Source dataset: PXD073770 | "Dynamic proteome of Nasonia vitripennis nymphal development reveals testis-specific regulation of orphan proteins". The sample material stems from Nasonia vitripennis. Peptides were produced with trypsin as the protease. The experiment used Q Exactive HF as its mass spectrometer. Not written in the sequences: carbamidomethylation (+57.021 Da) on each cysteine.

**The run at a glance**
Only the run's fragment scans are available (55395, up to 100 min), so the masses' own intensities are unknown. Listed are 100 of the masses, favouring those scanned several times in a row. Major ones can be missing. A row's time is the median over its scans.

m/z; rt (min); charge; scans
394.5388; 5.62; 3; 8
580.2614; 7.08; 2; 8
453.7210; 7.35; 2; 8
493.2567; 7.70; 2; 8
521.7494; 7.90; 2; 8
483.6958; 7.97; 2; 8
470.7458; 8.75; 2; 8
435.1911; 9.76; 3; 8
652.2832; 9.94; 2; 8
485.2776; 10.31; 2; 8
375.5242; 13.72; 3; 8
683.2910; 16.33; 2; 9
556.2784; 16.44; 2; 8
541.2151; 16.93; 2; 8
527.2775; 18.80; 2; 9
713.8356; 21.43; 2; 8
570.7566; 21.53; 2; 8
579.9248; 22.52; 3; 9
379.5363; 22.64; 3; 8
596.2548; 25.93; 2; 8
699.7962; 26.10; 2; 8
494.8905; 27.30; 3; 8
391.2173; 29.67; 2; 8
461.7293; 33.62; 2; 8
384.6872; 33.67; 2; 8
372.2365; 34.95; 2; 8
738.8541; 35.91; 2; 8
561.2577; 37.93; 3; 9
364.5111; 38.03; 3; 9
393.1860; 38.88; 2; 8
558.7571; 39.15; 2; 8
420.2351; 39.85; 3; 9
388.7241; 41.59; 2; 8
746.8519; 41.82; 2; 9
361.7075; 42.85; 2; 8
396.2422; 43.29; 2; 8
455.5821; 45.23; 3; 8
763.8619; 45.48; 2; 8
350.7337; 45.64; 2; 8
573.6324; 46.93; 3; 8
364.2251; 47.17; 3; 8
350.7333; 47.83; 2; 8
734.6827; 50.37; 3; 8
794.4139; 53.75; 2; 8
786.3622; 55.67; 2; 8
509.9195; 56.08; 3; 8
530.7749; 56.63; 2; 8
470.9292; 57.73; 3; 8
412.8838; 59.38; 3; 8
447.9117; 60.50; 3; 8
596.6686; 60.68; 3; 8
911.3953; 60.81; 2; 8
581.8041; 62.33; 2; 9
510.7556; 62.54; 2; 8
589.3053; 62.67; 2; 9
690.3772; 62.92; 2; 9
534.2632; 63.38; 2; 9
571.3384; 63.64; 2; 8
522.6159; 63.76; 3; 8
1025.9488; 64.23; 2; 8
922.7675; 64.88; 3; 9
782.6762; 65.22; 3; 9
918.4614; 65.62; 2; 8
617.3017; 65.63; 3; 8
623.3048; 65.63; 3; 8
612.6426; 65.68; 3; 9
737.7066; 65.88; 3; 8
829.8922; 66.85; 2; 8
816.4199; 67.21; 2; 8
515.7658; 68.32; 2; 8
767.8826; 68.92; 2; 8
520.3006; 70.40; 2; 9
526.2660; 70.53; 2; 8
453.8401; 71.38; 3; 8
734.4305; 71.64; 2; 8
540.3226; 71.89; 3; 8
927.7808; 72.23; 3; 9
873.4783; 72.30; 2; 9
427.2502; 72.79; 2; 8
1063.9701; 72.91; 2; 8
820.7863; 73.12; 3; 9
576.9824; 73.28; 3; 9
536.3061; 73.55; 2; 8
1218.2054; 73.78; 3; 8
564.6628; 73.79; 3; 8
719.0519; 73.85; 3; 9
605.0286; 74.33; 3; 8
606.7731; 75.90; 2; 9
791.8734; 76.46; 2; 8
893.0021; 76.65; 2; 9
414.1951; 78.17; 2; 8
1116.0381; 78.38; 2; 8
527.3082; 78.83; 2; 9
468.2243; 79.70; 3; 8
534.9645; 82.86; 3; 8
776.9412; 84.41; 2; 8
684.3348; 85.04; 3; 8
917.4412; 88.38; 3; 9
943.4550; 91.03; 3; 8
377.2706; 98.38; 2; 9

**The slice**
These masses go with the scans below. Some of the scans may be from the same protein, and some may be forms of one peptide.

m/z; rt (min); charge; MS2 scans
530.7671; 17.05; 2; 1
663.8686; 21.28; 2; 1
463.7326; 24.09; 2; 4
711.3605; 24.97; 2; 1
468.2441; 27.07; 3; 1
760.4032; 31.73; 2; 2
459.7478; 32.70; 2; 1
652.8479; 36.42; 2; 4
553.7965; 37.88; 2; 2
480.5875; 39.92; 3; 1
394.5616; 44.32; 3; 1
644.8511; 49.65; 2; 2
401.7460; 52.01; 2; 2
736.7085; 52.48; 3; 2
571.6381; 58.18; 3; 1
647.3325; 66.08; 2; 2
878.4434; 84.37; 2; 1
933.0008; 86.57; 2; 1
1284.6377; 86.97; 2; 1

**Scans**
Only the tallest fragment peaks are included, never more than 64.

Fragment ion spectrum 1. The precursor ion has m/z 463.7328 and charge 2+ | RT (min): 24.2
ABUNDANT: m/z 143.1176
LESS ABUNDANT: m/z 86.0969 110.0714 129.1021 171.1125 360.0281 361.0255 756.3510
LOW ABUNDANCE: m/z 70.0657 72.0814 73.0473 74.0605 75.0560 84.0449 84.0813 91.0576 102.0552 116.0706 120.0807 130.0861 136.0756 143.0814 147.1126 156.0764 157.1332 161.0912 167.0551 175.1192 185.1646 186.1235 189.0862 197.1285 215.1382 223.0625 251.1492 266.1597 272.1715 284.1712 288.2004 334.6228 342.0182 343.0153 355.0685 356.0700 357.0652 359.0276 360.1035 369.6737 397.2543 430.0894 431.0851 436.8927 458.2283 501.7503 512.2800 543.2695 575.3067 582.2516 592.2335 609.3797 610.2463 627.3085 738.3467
Match: GIEDDLHK
Confidence in the match: 0.99
Protein: Eukaryotic translation initiation factor 3 subunit M (100114669, A0A7M7LIV1)
Peak assignments: a2+ 143.1176 | L/I immonium 86.0969 | b2+ 171.1125 | y6+ 756.3510 | y1-H2O+ 129.1021 | H immonium 110.0714 | y2+ 284.1712 | y1+ 147.1126 | y6-H2O++ 369.6737 | y6-H2O+ 738.3467 | K-NH3 immonium 84.0813 | y5+ 627.3085 | E immonium 102.0552 | y2-H2O+ 266.1597 | y1-NH3+ 130.0861 | y3+ 397.2543 | y4+ 512.2800 | E-H2O immonium 84.0449 | internal LH 251.1492 | internal EDD 360.1035

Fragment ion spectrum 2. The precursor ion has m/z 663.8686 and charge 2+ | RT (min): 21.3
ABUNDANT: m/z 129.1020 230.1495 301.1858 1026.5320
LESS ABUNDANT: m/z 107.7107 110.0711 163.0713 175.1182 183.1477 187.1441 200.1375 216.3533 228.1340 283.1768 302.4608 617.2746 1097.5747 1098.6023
Match: TKAPLAKPEEVGS
Confidence in the match: 0.90
Protein: Lethal giant larvae homologue 2 domain-containing protein (A0A7M7H4I0)
Peak assignments: b2+ 230.1495 | y10+ 1026.5320 | b3+ 301.1858 | y11+ 1097.5747 | b3-H2O+ 283.1768 | y6+ 617.2746 | y2+ 163.0713 | internal KA 200.1375

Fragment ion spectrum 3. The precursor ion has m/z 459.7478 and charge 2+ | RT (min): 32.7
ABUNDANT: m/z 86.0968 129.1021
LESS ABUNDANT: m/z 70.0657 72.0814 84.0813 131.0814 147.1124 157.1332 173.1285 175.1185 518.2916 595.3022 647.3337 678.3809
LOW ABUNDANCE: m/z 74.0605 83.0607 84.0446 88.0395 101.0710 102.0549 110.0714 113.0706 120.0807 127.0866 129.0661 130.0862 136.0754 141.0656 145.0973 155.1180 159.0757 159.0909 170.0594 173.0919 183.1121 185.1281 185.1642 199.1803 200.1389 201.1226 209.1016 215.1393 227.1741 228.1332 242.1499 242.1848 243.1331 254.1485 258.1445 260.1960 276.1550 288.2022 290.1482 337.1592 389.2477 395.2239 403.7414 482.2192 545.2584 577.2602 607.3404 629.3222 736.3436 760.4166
Match: ASLEETIR
Confidence in the match: 0.99
Protein: Gag-like protein (100680304, A0A7M7TEI6)
Peak assignments: L/I immonium 86.0968 | y5+ 647.3337 | y4+ 518.2916 | y1+ 175.1185 | a2+ 131.0814 | b2+ 159.0757 | y3+ 389.2477 | b3-H2O+ 254.1485 | y6+ 760.4166 | E immonium 102.0549 | T immonium 74.0605 | y2+ 288.2022 | E-H2O immonium 84.0446 | y5-H2O+ 629.3222 | b2-H2O+ 141.0656

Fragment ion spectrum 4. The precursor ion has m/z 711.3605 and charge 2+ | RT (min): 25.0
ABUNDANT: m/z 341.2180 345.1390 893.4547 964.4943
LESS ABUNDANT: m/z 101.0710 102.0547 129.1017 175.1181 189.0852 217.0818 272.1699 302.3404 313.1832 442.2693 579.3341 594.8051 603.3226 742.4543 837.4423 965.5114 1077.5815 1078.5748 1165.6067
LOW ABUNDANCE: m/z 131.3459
Match: SEQLAGQEHGLPR
Confidence in the match: 0.99
Protein: Gag-like protein (100680304, A0A7M7TEI6)
Peak assignments: y8+ 893.4547 | y9+ 964.4943 | b3+ 345.1390 | y2+ 272.1699 | Q immonium 101.0710 | y4+ 442.2693 | b2+ 217.0818 | y11-NH3++ 594.8051 | y1+ 175.1181 | y5+ 579.3341 | y11++ 603.3226 | y10+ 1077.5815 | a2+ 189.0852 | internal QLA 313.1832 | E immonium 102.0547

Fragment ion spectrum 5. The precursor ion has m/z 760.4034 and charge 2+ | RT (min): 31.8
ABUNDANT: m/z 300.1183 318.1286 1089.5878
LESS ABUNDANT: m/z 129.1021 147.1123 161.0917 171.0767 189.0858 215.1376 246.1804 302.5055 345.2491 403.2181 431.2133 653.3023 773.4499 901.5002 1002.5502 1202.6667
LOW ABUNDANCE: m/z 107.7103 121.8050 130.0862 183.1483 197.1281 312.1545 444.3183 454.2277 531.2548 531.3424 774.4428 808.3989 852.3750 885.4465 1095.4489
Match: TSEISTQNQSVVVK
Confidence in the match: 0.99
Protein: Lethal giant larvae homologue 2 domain-containing protein (A0A7M7H4I0)
Peak assignments: y10+ 1089.5878 | b3-H2O+ 300.1183 | b3+ 318.1286 | b2-H2O+ 171.0767 | y9+ 1002.5502 | y1+ 147.1123 | y1-H2O+ 129.1021 | y2+ 246.1804 | y8+ 901.5002 | y11+ 1202.6667 | y7+ 773.4499 | y3+ 345.2491 | b2+ 189.0858 | a4+ 403.2181 | b4+ 431.2133 | a2+ 161.0917 | y5+ 531.3424 | y1-NH3+ 130.0862 | y4+ 444.3183

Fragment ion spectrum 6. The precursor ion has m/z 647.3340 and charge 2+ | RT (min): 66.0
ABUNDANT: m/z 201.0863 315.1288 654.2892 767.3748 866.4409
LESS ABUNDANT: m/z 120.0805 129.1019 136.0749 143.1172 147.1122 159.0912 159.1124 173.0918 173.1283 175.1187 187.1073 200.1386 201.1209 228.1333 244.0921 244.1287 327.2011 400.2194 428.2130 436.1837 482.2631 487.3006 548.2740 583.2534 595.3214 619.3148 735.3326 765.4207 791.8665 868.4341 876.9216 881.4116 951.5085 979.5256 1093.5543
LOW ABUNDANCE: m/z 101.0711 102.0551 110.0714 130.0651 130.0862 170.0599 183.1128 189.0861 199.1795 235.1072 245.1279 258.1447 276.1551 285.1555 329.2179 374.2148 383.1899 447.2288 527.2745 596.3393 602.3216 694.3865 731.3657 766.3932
Match: AENIVLAFCEK
Confidence in the match: 0.90
Protein: Eukaryotic translation initiation factor 3 subunit M (100114669, A0A7M7LIV1)
Peak assignments: y7+ 866.4409 | b3+ 315.1288 | y6+ 767.3748 | b2+ 201.0863 | y5+ 654.2892 | internal NI-CO 200.1386 | F immonium 120.0805 | y3+ 436.1837 | a2+ 173.0918 | a4+ 400.2194 | y4+ 583.2534 | y1-H2O+ 129.1019 | b4+ 428.2130 | internal NI 228.1333 | y8+ 979.5256 | y1+ 147.1122 | internal EN 244.0921 | internal NIV 327.2011 | E immonium 102.0551 | y2+ 276.1551 | y1-NH3+ 130.0862 | y2-H2O+ 258.1447

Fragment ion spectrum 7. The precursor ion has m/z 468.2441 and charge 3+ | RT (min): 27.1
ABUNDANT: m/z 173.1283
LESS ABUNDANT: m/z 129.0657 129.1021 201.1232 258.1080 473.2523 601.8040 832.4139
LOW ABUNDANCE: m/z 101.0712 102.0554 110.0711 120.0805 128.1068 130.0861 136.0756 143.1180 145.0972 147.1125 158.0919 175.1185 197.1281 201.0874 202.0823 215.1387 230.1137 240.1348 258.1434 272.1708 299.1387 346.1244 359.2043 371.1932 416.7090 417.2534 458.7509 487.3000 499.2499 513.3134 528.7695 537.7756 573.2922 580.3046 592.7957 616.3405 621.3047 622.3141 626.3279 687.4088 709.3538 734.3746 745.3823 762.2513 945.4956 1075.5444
Match: SLGAEISEEKSPR
Confidence in the match: 0.99
Protein: Eukaryotic translation initiation factor 3 subunit M (100114669, A0A7M7LIV1)
Peak assignments: a2+ 173.1283 | y11++ 601.8040 | y7+ 832.4139 | b2+ 201.1232 | internal GAE 258.1080 | internal GA 129.0657 | y8++ 473.2523 | y3+ 359.2043 | y8+ 945.4956 | y5+ 616.3405 | y6+ 745.3823 | y1+ 175.1185 | y9++ 537.7756 | internal GA-CO 101.0712 | y7++ 416.7090 | y2+ 272.1708 | y4+ 487.3000 | E immonium 102.0554 | y9-H2O++ 528.7695 | y10++ 573.2922 | b3+ 258.1434 | internal LGAE 371.1932 | y11-H2O++ 592.7957 | internal AE 201.0874 | internal SEE 346.1244 | b3-H2O+ 240.1348 | y1-NH3+ 158.0919

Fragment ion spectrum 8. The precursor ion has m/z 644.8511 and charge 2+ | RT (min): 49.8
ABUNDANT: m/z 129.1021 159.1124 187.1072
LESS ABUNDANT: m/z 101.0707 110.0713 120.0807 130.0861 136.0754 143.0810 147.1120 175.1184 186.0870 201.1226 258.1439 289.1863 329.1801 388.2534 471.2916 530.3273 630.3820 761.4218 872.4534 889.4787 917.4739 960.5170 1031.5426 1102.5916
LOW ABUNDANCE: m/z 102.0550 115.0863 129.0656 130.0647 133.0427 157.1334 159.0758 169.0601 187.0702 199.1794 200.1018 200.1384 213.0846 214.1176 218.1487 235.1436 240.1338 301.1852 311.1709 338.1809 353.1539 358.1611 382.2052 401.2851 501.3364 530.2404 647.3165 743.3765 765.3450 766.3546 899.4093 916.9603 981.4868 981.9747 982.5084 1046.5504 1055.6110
Match: SVAAAQMELVAAK
Confidence in the match: 0.99
Protein: Eukaryotic translation initiation factor 3 subunit M (100114669, A0A7M7LIV1)
Peak assignments: a2+ 159.1124 | b2+ 187.1072 | y1-H2O+ 129.1021 | b3+ 258.1439 | y9+ 960.5170 | y11+ 1102.5916 | y7+ 761.4218 | y10+ 1031.5426 | y1+ 147.1120 | y8+ 889.4787 | y3+ 289.1863 | internal AA 143.0810 | y1-NH3+ 130.0861 | b4+ 329.1801 | y6+ 630.3820 | y8-NH3+ 872.4534 | y2-NH3+ 201.1226 | y4+ 388.2534 | Q immonium 101.0707 | y2-H2O+ 200.1384 | y2+ 218.1487 | internal AA-CO 115.0863 | y5+ 501.3364 | internal AQ 200.1018 | a4+ 301.1852 | internal AAA 214.1176 | b4-H2O+ 311.1709 | b5-H2O+ 382.2052 | E immonium 102.0550 | b3-H2O+ 240.1338 | b10-H2O+ 982.5084

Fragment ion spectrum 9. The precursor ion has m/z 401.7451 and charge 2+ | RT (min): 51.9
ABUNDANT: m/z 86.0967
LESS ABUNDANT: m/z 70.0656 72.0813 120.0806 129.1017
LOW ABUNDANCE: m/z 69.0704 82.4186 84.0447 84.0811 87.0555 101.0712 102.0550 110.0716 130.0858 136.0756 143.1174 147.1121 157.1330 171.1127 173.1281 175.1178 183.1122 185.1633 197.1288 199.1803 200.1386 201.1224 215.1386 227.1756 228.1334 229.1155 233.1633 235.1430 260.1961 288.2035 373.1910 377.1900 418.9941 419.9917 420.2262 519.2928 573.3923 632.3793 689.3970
Match: LGLVCLK
Confidence in the match: 0.99
Protein: Eukaryotic translation initiation factor 3 subunit M (100114669, A0A7M7LIV1)
Peak assignments: L/I immonium 86.0967 | V immonium 72.0813 | y1-H2O+ 129.1017 | K-NH3 immonium 84.0811 | y1+ 147.1121 | y6+ 689.3970 | y4+ 519.2928 | y3+ 420.2262 | b2+ 171.1127 | y2+ 260.1961 | a2+ 143.1174 | y1-NH3+ 130.0858 | y5+ 632.3793 | internal LVC 373.1910

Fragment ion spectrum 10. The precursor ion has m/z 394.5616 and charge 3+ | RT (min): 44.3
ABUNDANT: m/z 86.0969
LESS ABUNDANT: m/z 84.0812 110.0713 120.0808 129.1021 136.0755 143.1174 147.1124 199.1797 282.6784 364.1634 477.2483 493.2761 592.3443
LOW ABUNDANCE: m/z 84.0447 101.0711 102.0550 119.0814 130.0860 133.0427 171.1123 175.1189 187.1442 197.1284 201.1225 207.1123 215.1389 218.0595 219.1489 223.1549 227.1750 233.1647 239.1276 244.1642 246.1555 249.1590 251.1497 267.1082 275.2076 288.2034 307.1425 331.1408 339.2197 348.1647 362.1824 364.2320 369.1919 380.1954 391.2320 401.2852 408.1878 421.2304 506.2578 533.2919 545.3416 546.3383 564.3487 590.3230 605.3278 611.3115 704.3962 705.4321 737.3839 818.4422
Match: LLHEVLLGCK
Confidence in the match: 0.99
Protein: Eukaryotic translation initiation factor 3 subunit M (100114669, A0A7M7LIV1)
Peak assignments: L/I immonium 86.0969 | y3+ 364.1634 | y4+ 477.2483 | b5+ 592.3443 | y1-H2O+ 129.1021 | y1+ 147.1124 | b4+ 493.2761 | H immonium 110.0713 | internal LG-CO 143.1174 | a2+ 199.1797 | K-NH3 immonium 84.0812 | y2+ 307.1425 | internal LH 251.1497 | y1-NH3+ 130.0860 | b3+ 364.2320 | b6+ 705.4321 | internal HE 267.1082 | E-H2O immonium 84.0447 | b2+ 227.1750 | C(cam) immonium 133.0427 | internal LGC 331.1408 | y7+ 818.4422 | a5+ 564.3487 | E immonium 102.0550 | y4++ 239.1276 | internal LG 171.1123 | internal LH-CO 223.1549 | internal GC 218.0595

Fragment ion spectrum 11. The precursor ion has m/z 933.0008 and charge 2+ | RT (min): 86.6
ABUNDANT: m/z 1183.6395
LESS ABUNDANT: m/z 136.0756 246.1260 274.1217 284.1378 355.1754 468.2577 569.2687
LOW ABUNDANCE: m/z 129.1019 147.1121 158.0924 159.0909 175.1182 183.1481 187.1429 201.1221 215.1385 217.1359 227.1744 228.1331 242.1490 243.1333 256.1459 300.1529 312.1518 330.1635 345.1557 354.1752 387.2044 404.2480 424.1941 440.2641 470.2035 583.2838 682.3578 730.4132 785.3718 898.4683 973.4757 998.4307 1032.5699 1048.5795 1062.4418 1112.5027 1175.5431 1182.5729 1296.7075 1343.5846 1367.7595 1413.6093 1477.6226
Match: DVPWAIPIQDVNSALAR
Confidence in the match: 0.90
Protein: Gag-like protein (100680304, A0A7M7TEI6)
Peak assignments: y11+ 1183.6395 | internal PWA 355.1754 | b5+ 569.2687 | internal PW 284.1378 | internal PWAI 468.2577 | y12+ 1296.7075 | y1+ 175.1182 | y13+ 1367.7595 | b6+ 682.3578 | internal IQ 242.1490 | y7+ 730.4132 | y1-NH3+ 158.0924 | W immonium 159.0909 | b3+ 312.1518

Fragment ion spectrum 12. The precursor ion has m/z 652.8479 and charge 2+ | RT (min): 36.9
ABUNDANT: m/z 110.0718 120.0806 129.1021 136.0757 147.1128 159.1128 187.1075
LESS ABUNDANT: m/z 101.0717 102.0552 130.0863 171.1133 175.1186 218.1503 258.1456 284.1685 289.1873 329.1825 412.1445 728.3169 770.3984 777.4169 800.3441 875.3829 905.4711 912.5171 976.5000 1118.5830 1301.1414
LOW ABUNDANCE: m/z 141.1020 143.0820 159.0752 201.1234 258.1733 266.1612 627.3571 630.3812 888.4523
Relative to scan 8, the neutral mass is about 15.99 Da heavier. Recurring here: that scan's b2+, b3+, b4+, y1+, y2+, y3+ and y6+. Shifted by that mass: that scan's y7+ to 777.4169, y8+ to 905.4711, y9+ to 976.5000, y11+ to 1118.5830.
Match: SVAAAQM(+15.99)ELVAAK
Confidence in the match: 0.99
Protein: Eukaryotic translation initiation factor 3 subunit M (100114669, A0A7M7LIV1)
Peak assignments: a2+ 159.1128 | y1-H2O+ 129.1021 | b2+ 187.1075 | y1+ 147.1128 | b3+ 258.1456 | y3+ 289.1873 | y11+ 1118.5830 | y9+ 976.5000 | y1-NH3+ 130.0863 | y2+ 218.1503 | b4+ 329.1825 | y8+ 905.4711 | y9-CH4SO+ 912.5171 | E immonium 102.0552 | y7+ 777.4169 | internal VA 171.1133 | Q immonium 101.0717 | y8-NH3+ 888.4523 | internal AA 143.0820 | y2-NH3+ 201.1234 | y6+ 630.3812

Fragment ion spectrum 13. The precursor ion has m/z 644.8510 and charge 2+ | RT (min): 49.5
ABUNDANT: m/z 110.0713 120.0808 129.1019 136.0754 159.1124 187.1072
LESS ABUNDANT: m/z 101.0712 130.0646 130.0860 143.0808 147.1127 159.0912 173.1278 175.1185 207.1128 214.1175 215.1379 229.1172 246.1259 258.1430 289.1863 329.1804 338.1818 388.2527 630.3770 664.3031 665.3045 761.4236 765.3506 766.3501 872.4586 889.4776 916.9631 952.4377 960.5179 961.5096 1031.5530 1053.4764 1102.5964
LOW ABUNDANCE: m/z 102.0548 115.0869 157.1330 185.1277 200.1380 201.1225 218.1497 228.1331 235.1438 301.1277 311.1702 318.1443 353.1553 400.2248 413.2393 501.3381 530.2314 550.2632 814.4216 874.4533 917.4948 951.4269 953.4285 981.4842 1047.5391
Same precursor as scan 8 and at about the same time. The peaks in common include scan 8's y4+, y5+, y6+, y7+, y8+, y9+, y10+ and y11+.
Match: SVAAAQMELVAAK
Confidence in the match: 0.99
Protein: Eukaryotic translation initiation factor 3 subunit M (100114669, A0A7M7LIV1)
Peak assignments: a2+ 159.1124 | y1-H2O+ 129.1019 | b2+ 187.1072 | b3+ 258.1430 | y9+ 960.5179 | y7+ 761.4236 | y11+ 1102.5964 | y1+ 147.1127 | y8+ 889.4776 | b4+ 329.1804 | y10+ 1031.5530 | internal AA 143.0808 | y3+ 289.1863 | Q immonium 101.0712 | y1-NH3+ 130.0860 | y8-NH3+ 872.4586 | y6+ 630.3770 | y4+ 388.2527 | internal AAA 214.1175 | y2-NH3+ 201.1225 | E immonium 102.0548 | y5+ 501.3381 | y2-H2O+ 200.1380 | internal AA-CO 115.0869 | y2+ 218.1497 | b4-H2O+ 311.1702 | internal ELVA 413.2393
Likely interfering peptide: FSTWTNPDYR (2+), giving y1+ 175.1185 | y2+ 338.1818 | y4+ 550.2632 | y5+ 664.3031 | y6+ 765.3506 | y7+ 951.4269

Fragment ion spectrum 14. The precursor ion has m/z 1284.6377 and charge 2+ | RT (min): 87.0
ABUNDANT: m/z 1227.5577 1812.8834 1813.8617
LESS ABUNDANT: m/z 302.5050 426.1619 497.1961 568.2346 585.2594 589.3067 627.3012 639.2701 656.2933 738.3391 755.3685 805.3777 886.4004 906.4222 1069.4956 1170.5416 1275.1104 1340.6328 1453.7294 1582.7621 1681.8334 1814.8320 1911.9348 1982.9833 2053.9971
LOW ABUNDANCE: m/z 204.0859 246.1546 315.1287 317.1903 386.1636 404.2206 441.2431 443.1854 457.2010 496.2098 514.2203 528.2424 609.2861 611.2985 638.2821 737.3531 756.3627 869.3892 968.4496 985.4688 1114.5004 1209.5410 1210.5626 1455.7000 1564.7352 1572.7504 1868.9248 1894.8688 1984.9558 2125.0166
Match: QGEQAAAVMVELLGTYTSENASAAR selected as M+1
Confidence in the match: 0.90
Protein: Eukaryotic translation initiation factor 3 subunit M (100114669, A0A7M7LIV1)
Peak assignments: y12+ 1227.5577 | y17+ 1812.8834 | y15+ 1582.7621 | y13+ 1340.6328 | y16+ 1681.8334 | y18+ 1911.9348 | b7-NH3+ 639.2701 | y19+ 1982.9833 | b8+ 755.3685 | y14+ 1453.7294 | b6-NH3+ 568.2346 | b8-NH3+ 738.3391 | y11+ 1170.5416 | b5-NH3+ 497.1961 | y9+ 906.4222 | y10+ 1069.4956 | b7+ 656.2933 | y20+ 2053.9971 | b9+ 886.4004 | p-H2O++ 1275.1104 | b6+ 585.2594 | y8+ 805.3777 | b4-NH3+ 426.1619 | y6+ 589.3067 | b9-NH3+ 869.3892 | b10+ 985.4688 | b11+ 1114.5004 | internal GEQA 386.1636 | b8-H2O+ 737.3531 | b12-NH3+ 1210.5626 | y12-H2O+ 1209.5410 | b10-NH3+ 968.4496 | y4+ 404.2206 | b3+ 315.1287 | b7-H2O+ 638.2821 | y21+ 2125.0166 | b4+ 443.1854 | y15-H2O+ 1564.7352 | b5-H2O+ 496.2098 | b5+ 514.2203 | y2+ 246.1546 | y3+ 317.1903

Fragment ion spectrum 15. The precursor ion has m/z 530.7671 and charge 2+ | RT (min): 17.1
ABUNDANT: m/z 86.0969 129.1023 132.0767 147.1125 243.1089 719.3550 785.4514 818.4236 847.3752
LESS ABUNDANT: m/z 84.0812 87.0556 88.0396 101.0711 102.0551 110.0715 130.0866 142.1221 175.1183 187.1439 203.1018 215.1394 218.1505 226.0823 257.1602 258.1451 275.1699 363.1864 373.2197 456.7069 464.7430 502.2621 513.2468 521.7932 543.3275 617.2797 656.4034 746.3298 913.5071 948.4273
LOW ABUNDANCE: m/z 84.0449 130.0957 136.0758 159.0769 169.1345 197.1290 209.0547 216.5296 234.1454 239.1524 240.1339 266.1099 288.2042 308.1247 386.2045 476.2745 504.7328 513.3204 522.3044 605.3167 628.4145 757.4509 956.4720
Match: NQVNEISEK
Confidence in the match: 0.99
Protein: Uncharacterized protein (A0A7M7M6F0)
Peak assignments: y1-H2O+ 129.1023 | L/I immonium 86.0969 | y6+ 719.3550 | y1+ 147.1125 | y7+ 818.4236 | b2+ 243.1089 | b2-NH3+ 226.0823 | y3+ 363.1864 | y1-NH3+ 130.0866 | y2-H2O+ 258.1451 | K-NH3 immonium 84.0812 | Q immonium 101.0711 | a1+ 87.0556 | E immonium 102.0551 | y8-H2O++ 464.7430 | y5+ 605.3167 | E-H2O immonium 84.0449 | y4+ 476.2745

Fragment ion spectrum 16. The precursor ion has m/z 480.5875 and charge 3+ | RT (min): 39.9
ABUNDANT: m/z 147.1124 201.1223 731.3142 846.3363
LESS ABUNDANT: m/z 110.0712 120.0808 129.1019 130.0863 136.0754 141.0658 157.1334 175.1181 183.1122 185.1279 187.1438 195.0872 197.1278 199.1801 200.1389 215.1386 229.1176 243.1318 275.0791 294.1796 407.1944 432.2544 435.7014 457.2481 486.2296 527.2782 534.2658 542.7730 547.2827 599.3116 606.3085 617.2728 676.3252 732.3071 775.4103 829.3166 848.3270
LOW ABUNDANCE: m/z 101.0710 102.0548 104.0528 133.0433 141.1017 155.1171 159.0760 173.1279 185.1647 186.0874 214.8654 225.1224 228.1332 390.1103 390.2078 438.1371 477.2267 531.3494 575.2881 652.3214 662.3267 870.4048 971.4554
Match: ELLLTGHEDGTVR
Confidence in the match: 0.99
Protein: Lethal giant larvae homologue 2 domain-containing protein (A0A7M7H4I0)
Peak assignments: y9++ 486.2296 | a2+ 215.1386 | y10++ 542.7730 | y7++ 407.1944 | y6+ 676.3252 | y1+ 175.1181 | H immonium 110.0712 | y8++ 435.7014 | y11++ 599.3116 | y5+ 547.2827 | y4+ 432.2544 | b2+ 243.1318 | y8+ 870.4048 | y9+ 971.4554 | y9-H2O++ 477.2267 | a1+ 102.0548 | b2-H2O+ 225.1224

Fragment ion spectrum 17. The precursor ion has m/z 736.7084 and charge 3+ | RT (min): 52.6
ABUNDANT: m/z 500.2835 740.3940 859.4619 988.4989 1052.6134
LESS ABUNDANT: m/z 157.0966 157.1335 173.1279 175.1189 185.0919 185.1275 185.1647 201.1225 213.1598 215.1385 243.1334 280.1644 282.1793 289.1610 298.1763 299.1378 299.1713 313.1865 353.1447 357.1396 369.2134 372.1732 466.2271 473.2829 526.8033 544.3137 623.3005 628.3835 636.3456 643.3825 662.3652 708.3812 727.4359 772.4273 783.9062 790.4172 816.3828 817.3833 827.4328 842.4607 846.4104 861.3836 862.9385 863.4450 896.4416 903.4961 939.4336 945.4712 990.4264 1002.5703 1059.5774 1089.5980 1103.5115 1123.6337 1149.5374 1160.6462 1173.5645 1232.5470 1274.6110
Match: DAPSIASSPSGDAPIDVKPVER
Confidence in the match: 0.99
Protein: Lethal giant larvae homologue 2 domain-containing protein (A0A7M7H4I0)
Peak assignments: y14++ 740.3940 | y9+ 1052.6134 | y4+ 500.2835 | y16++ 827.4328 | y17++ isotope 863.4450 | b18-NH3++ 846.4104 | y17++ 862.9385 | internal PSI-H2O 280.1644 | y6+ 727.4359 | y1+ 175.1189 | y15++ 783.9062 | y7+ 842.4607 | b4-H2O+ 353.1447 | y10+ 1123.6337 | y5+ 628.3835 | b5-H2O+ 466.2271 | internal APSI 369.2134 | y9++ 526.8033 | internal API 282.1793 | internal PSI 298.1763 | internal PSGD 357.1396

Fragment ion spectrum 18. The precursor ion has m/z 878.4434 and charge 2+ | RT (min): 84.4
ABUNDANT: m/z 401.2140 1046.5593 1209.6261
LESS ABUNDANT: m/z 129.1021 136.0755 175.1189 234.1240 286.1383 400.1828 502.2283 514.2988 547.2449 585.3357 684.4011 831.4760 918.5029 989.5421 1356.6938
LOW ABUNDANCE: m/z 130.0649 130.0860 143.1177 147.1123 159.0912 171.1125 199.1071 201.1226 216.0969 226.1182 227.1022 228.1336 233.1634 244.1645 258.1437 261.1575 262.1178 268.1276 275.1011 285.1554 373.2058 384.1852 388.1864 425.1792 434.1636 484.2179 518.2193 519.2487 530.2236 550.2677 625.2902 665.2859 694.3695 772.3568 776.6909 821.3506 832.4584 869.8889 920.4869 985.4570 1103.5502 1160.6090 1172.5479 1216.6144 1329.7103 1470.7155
Match: DGLNFYGASFVAIPER
Confidence in the match: 0.99
Protein: Gag-like protein (100680304, A0A7M7TEI6)
Peak assignments: y3+ 401.2140 | y10+ 1046.5593 | y11+ 1209.6261 | y8+ 918.5029 | y5+ 585.3357 | y1+ 175.1189 | y12+ 1356.6938 | Y immonium 136.0755 | y4+ 514.2988 | b3+ 286.1383 | y6+ 684.4011 | y9+ 989.5421 | y7+ 831.4760 | b4+ 400.1828 | internal NF-CO 234.1240 | internal LN 228.1336 | a3+ 258.1437 | y3-NH3+ 384.1852 | b5-NH3+ 530.2236 | internal NF 262.1178 | b8-NH3+ 821.3506 | internal GAS 216.0969 | internal NFY 425.1792 | internal PE-CO 199.1071 | internal GL 171.1125 | internal GLN 285.1554 | b3-H2O+ 268.1276 | internal GL-CO 143.1177 | internal PE 227.1022

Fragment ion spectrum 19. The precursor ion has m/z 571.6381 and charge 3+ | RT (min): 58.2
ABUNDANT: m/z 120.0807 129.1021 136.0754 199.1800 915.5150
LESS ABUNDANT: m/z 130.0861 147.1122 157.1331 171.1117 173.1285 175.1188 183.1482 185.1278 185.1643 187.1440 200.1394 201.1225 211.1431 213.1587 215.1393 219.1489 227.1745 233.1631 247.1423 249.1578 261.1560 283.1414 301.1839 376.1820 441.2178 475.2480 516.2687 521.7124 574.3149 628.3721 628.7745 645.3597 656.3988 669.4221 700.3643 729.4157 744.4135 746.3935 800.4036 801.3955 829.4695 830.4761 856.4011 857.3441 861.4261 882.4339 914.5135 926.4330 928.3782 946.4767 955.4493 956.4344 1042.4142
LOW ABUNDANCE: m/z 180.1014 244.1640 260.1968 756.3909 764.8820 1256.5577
Match: IAENFSHAVVAVVDNK
Confidence in the match: 0.99
Protein: MPN domain-containing protein (100121730, A0A7M7G728)
Peak assignments: F immonium 120.0807 | y1-H2O+ 129.1021 | y1+ 147.1122 | b2+ 185.1278 | a2+ 157.1331 | y2+ 261.1560 | y15++ 800.4036 | y1-NH3+ 130.0861 | y3+ 376.1820 | y6+ 645.3597 | y4+ 475.2480 | y9+ 914.5135 | y7+ 744.4135 | y5+ 574.3149 | y13++ 700.3643 | y14++ 764.8820 | y14-NH3++ 756.3909

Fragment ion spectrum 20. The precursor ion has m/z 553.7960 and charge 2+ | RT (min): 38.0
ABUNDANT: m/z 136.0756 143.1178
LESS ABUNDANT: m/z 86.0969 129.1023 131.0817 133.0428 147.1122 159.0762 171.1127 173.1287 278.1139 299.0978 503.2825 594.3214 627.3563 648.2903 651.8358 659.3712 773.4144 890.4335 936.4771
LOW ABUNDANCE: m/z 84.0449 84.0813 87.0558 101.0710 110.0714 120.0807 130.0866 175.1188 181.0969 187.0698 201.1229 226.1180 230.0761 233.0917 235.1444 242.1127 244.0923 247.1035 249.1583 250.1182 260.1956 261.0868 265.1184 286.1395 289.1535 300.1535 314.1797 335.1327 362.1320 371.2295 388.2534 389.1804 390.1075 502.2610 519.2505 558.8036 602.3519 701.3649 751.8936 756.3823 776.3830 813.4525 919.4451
Match: AVYNGVDQLK
Confidence in the match: 0.99
Protein: Eukaryotic translation initiation factor 3 subunit M (100114669, A0A7M7LIV1)
Peak assignments: a2+ 143.1178 | Y immonium 136.0756 | y6+ 659.3712 | y7+ 773.4144 | y8+ 936.4771 | b2+ 171.1127 | L/I immonium 86.0969 | y1-H2O+ 129.1023 | y4+ 503.2825 | internal YN 278.1139 | y1+ 147.1122 | y8-NH3+ 919.4451 | y7-NH3+ 756.3823 | y3+ 388.2534 | K-NH3 immonium 84.0813 | y2+ 260.1956 | y3-NH3+ 371.2295 | y5+ 602.3519 | internal YN-CO 250.1182 | Q-NH3 immonium 84.0449 | N immonium 87.0558 | internal DQ 244.0923 | y1-NH3+ 130.0866 | internal YNG 335.1327 | Q immonium 101.0710
Likely interfering peptide: SATVDALINKENTER (3+), giving b2+ 159.0762 | y1+ 175.1188 | y4+ 519.2505 | y5+ 648.2903 | y6+ 776.3830 | y7+ 890.4335

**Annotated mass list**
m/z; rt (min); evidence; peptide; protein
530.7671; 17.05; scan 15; NQVNEISEK; Uncharacterized protein (A0A7M7M6F0)
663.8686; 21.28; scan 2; TKAPLAKPEEVGS; Lethal giant larvae homologue 2 domain-containing protein (A0A7M7H4I0)
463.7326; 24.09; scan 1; GIEDDLHK; Eukaryotic translation initiation factor 3 subunit M (A0A7M7LIV1)
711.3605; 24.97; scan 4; SEQLAGQEHGLPR; Gag-like protein (A0A7M7TEI6)
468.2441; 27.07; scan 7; SLGAEISEEKSPR; Eukaryotic translation initiation factor 3 subunit M (A0A7M7LIV1)
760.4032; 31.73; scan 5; TSEISTQNQSVVVK; Lethal giant larvae homologue 2 domain-containing protein (A0A7M7H4I0)
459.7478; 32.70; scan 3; ASLEETIR; Gag-like protein (A0A7M7TEI6)
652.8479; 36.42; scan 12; SVAAAQM(+15.99)ELVAAK; Eukaryotic translation initiation factor 3 subunit M (A0A7M7LIV1)
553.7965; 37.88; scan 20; AVYNGVDQLK; Eukaryotic translation initiation factor 3 subunit M (A0A7M7LIV1)
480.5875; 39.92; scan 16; ELLLTGHEDGTVR; Lethal giant larvae homologue 2 domain-containing protein (A0A7M7H4I0)
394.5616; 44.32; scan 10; LLHEVLLGCK; Eukaryotic translation initiation factor 3 subunit M (A0A7M7LIV1)
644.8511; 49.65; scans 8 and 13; SVAAAQMELVAAK; Eukaryotic translation initiation factor 3 subunit M (A0A7M7LIV1)
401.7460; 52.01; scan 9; LGLVCLK; Eukaryotic translation initiation factor 3 subunit M (A0A7M7LIV1)
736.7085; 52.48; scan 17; DAPSIASSPSGDAPIDVKPVER; Lethal giant larvae homologue 2 domain-containing protein (A0A7M7H4I0)
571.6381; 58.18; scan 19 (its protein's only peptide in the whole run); IAENFSHAVVAVVDNK; MPN domain-containing protein (A0A7M7G728) (rests on one peptide)
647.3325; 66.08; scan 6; AENIVLAFCEK; Eukaryotic translation initiation factor 3 subunit M (A0A7M7LIV1)
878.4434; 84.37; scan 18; DGLNFYGASFVAIPER; Gag-like protein (A0A7M7TEI6)
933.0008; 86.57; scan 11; DVPWAIPIQDVNSALAR; Gag-like protein (A0A7M7TEI6)
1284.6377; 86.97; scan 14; QGEQAAAVMVELLGTYTSENASAAR selected as M+1; Eukaryotic translation initiation factor 3 subunit M (A0A7M7LIV1)

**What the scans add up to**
- Scans 1, 6, 7, 8, 9, 10, 12, 13, 14 and 20: 8 peptides of Eukaryotic translation initiation factor 3 subunit M (100114669, A0A7M7LIV1). These scans cover residues 25-45, 81-91, 100-106, 141-150, 169-203 and 373-385 of its 392 residues.
- Scans 2, 5, 16 and 17: 4 peptides of Lethal giant larvae homologue 2 domain-containing protein (A0A7M7H4I0). These scans cover residues 455-467, 707-728, 1104-1117 and 1200-1212 of its 1212 residues.
- Scans 3, 4, 11 and 18: 4 peptides of Gag-like protein (100680304, A0A7M7TEI6). These scans cover residues 44-64, 128-144 and 175-190 of its 345 residues.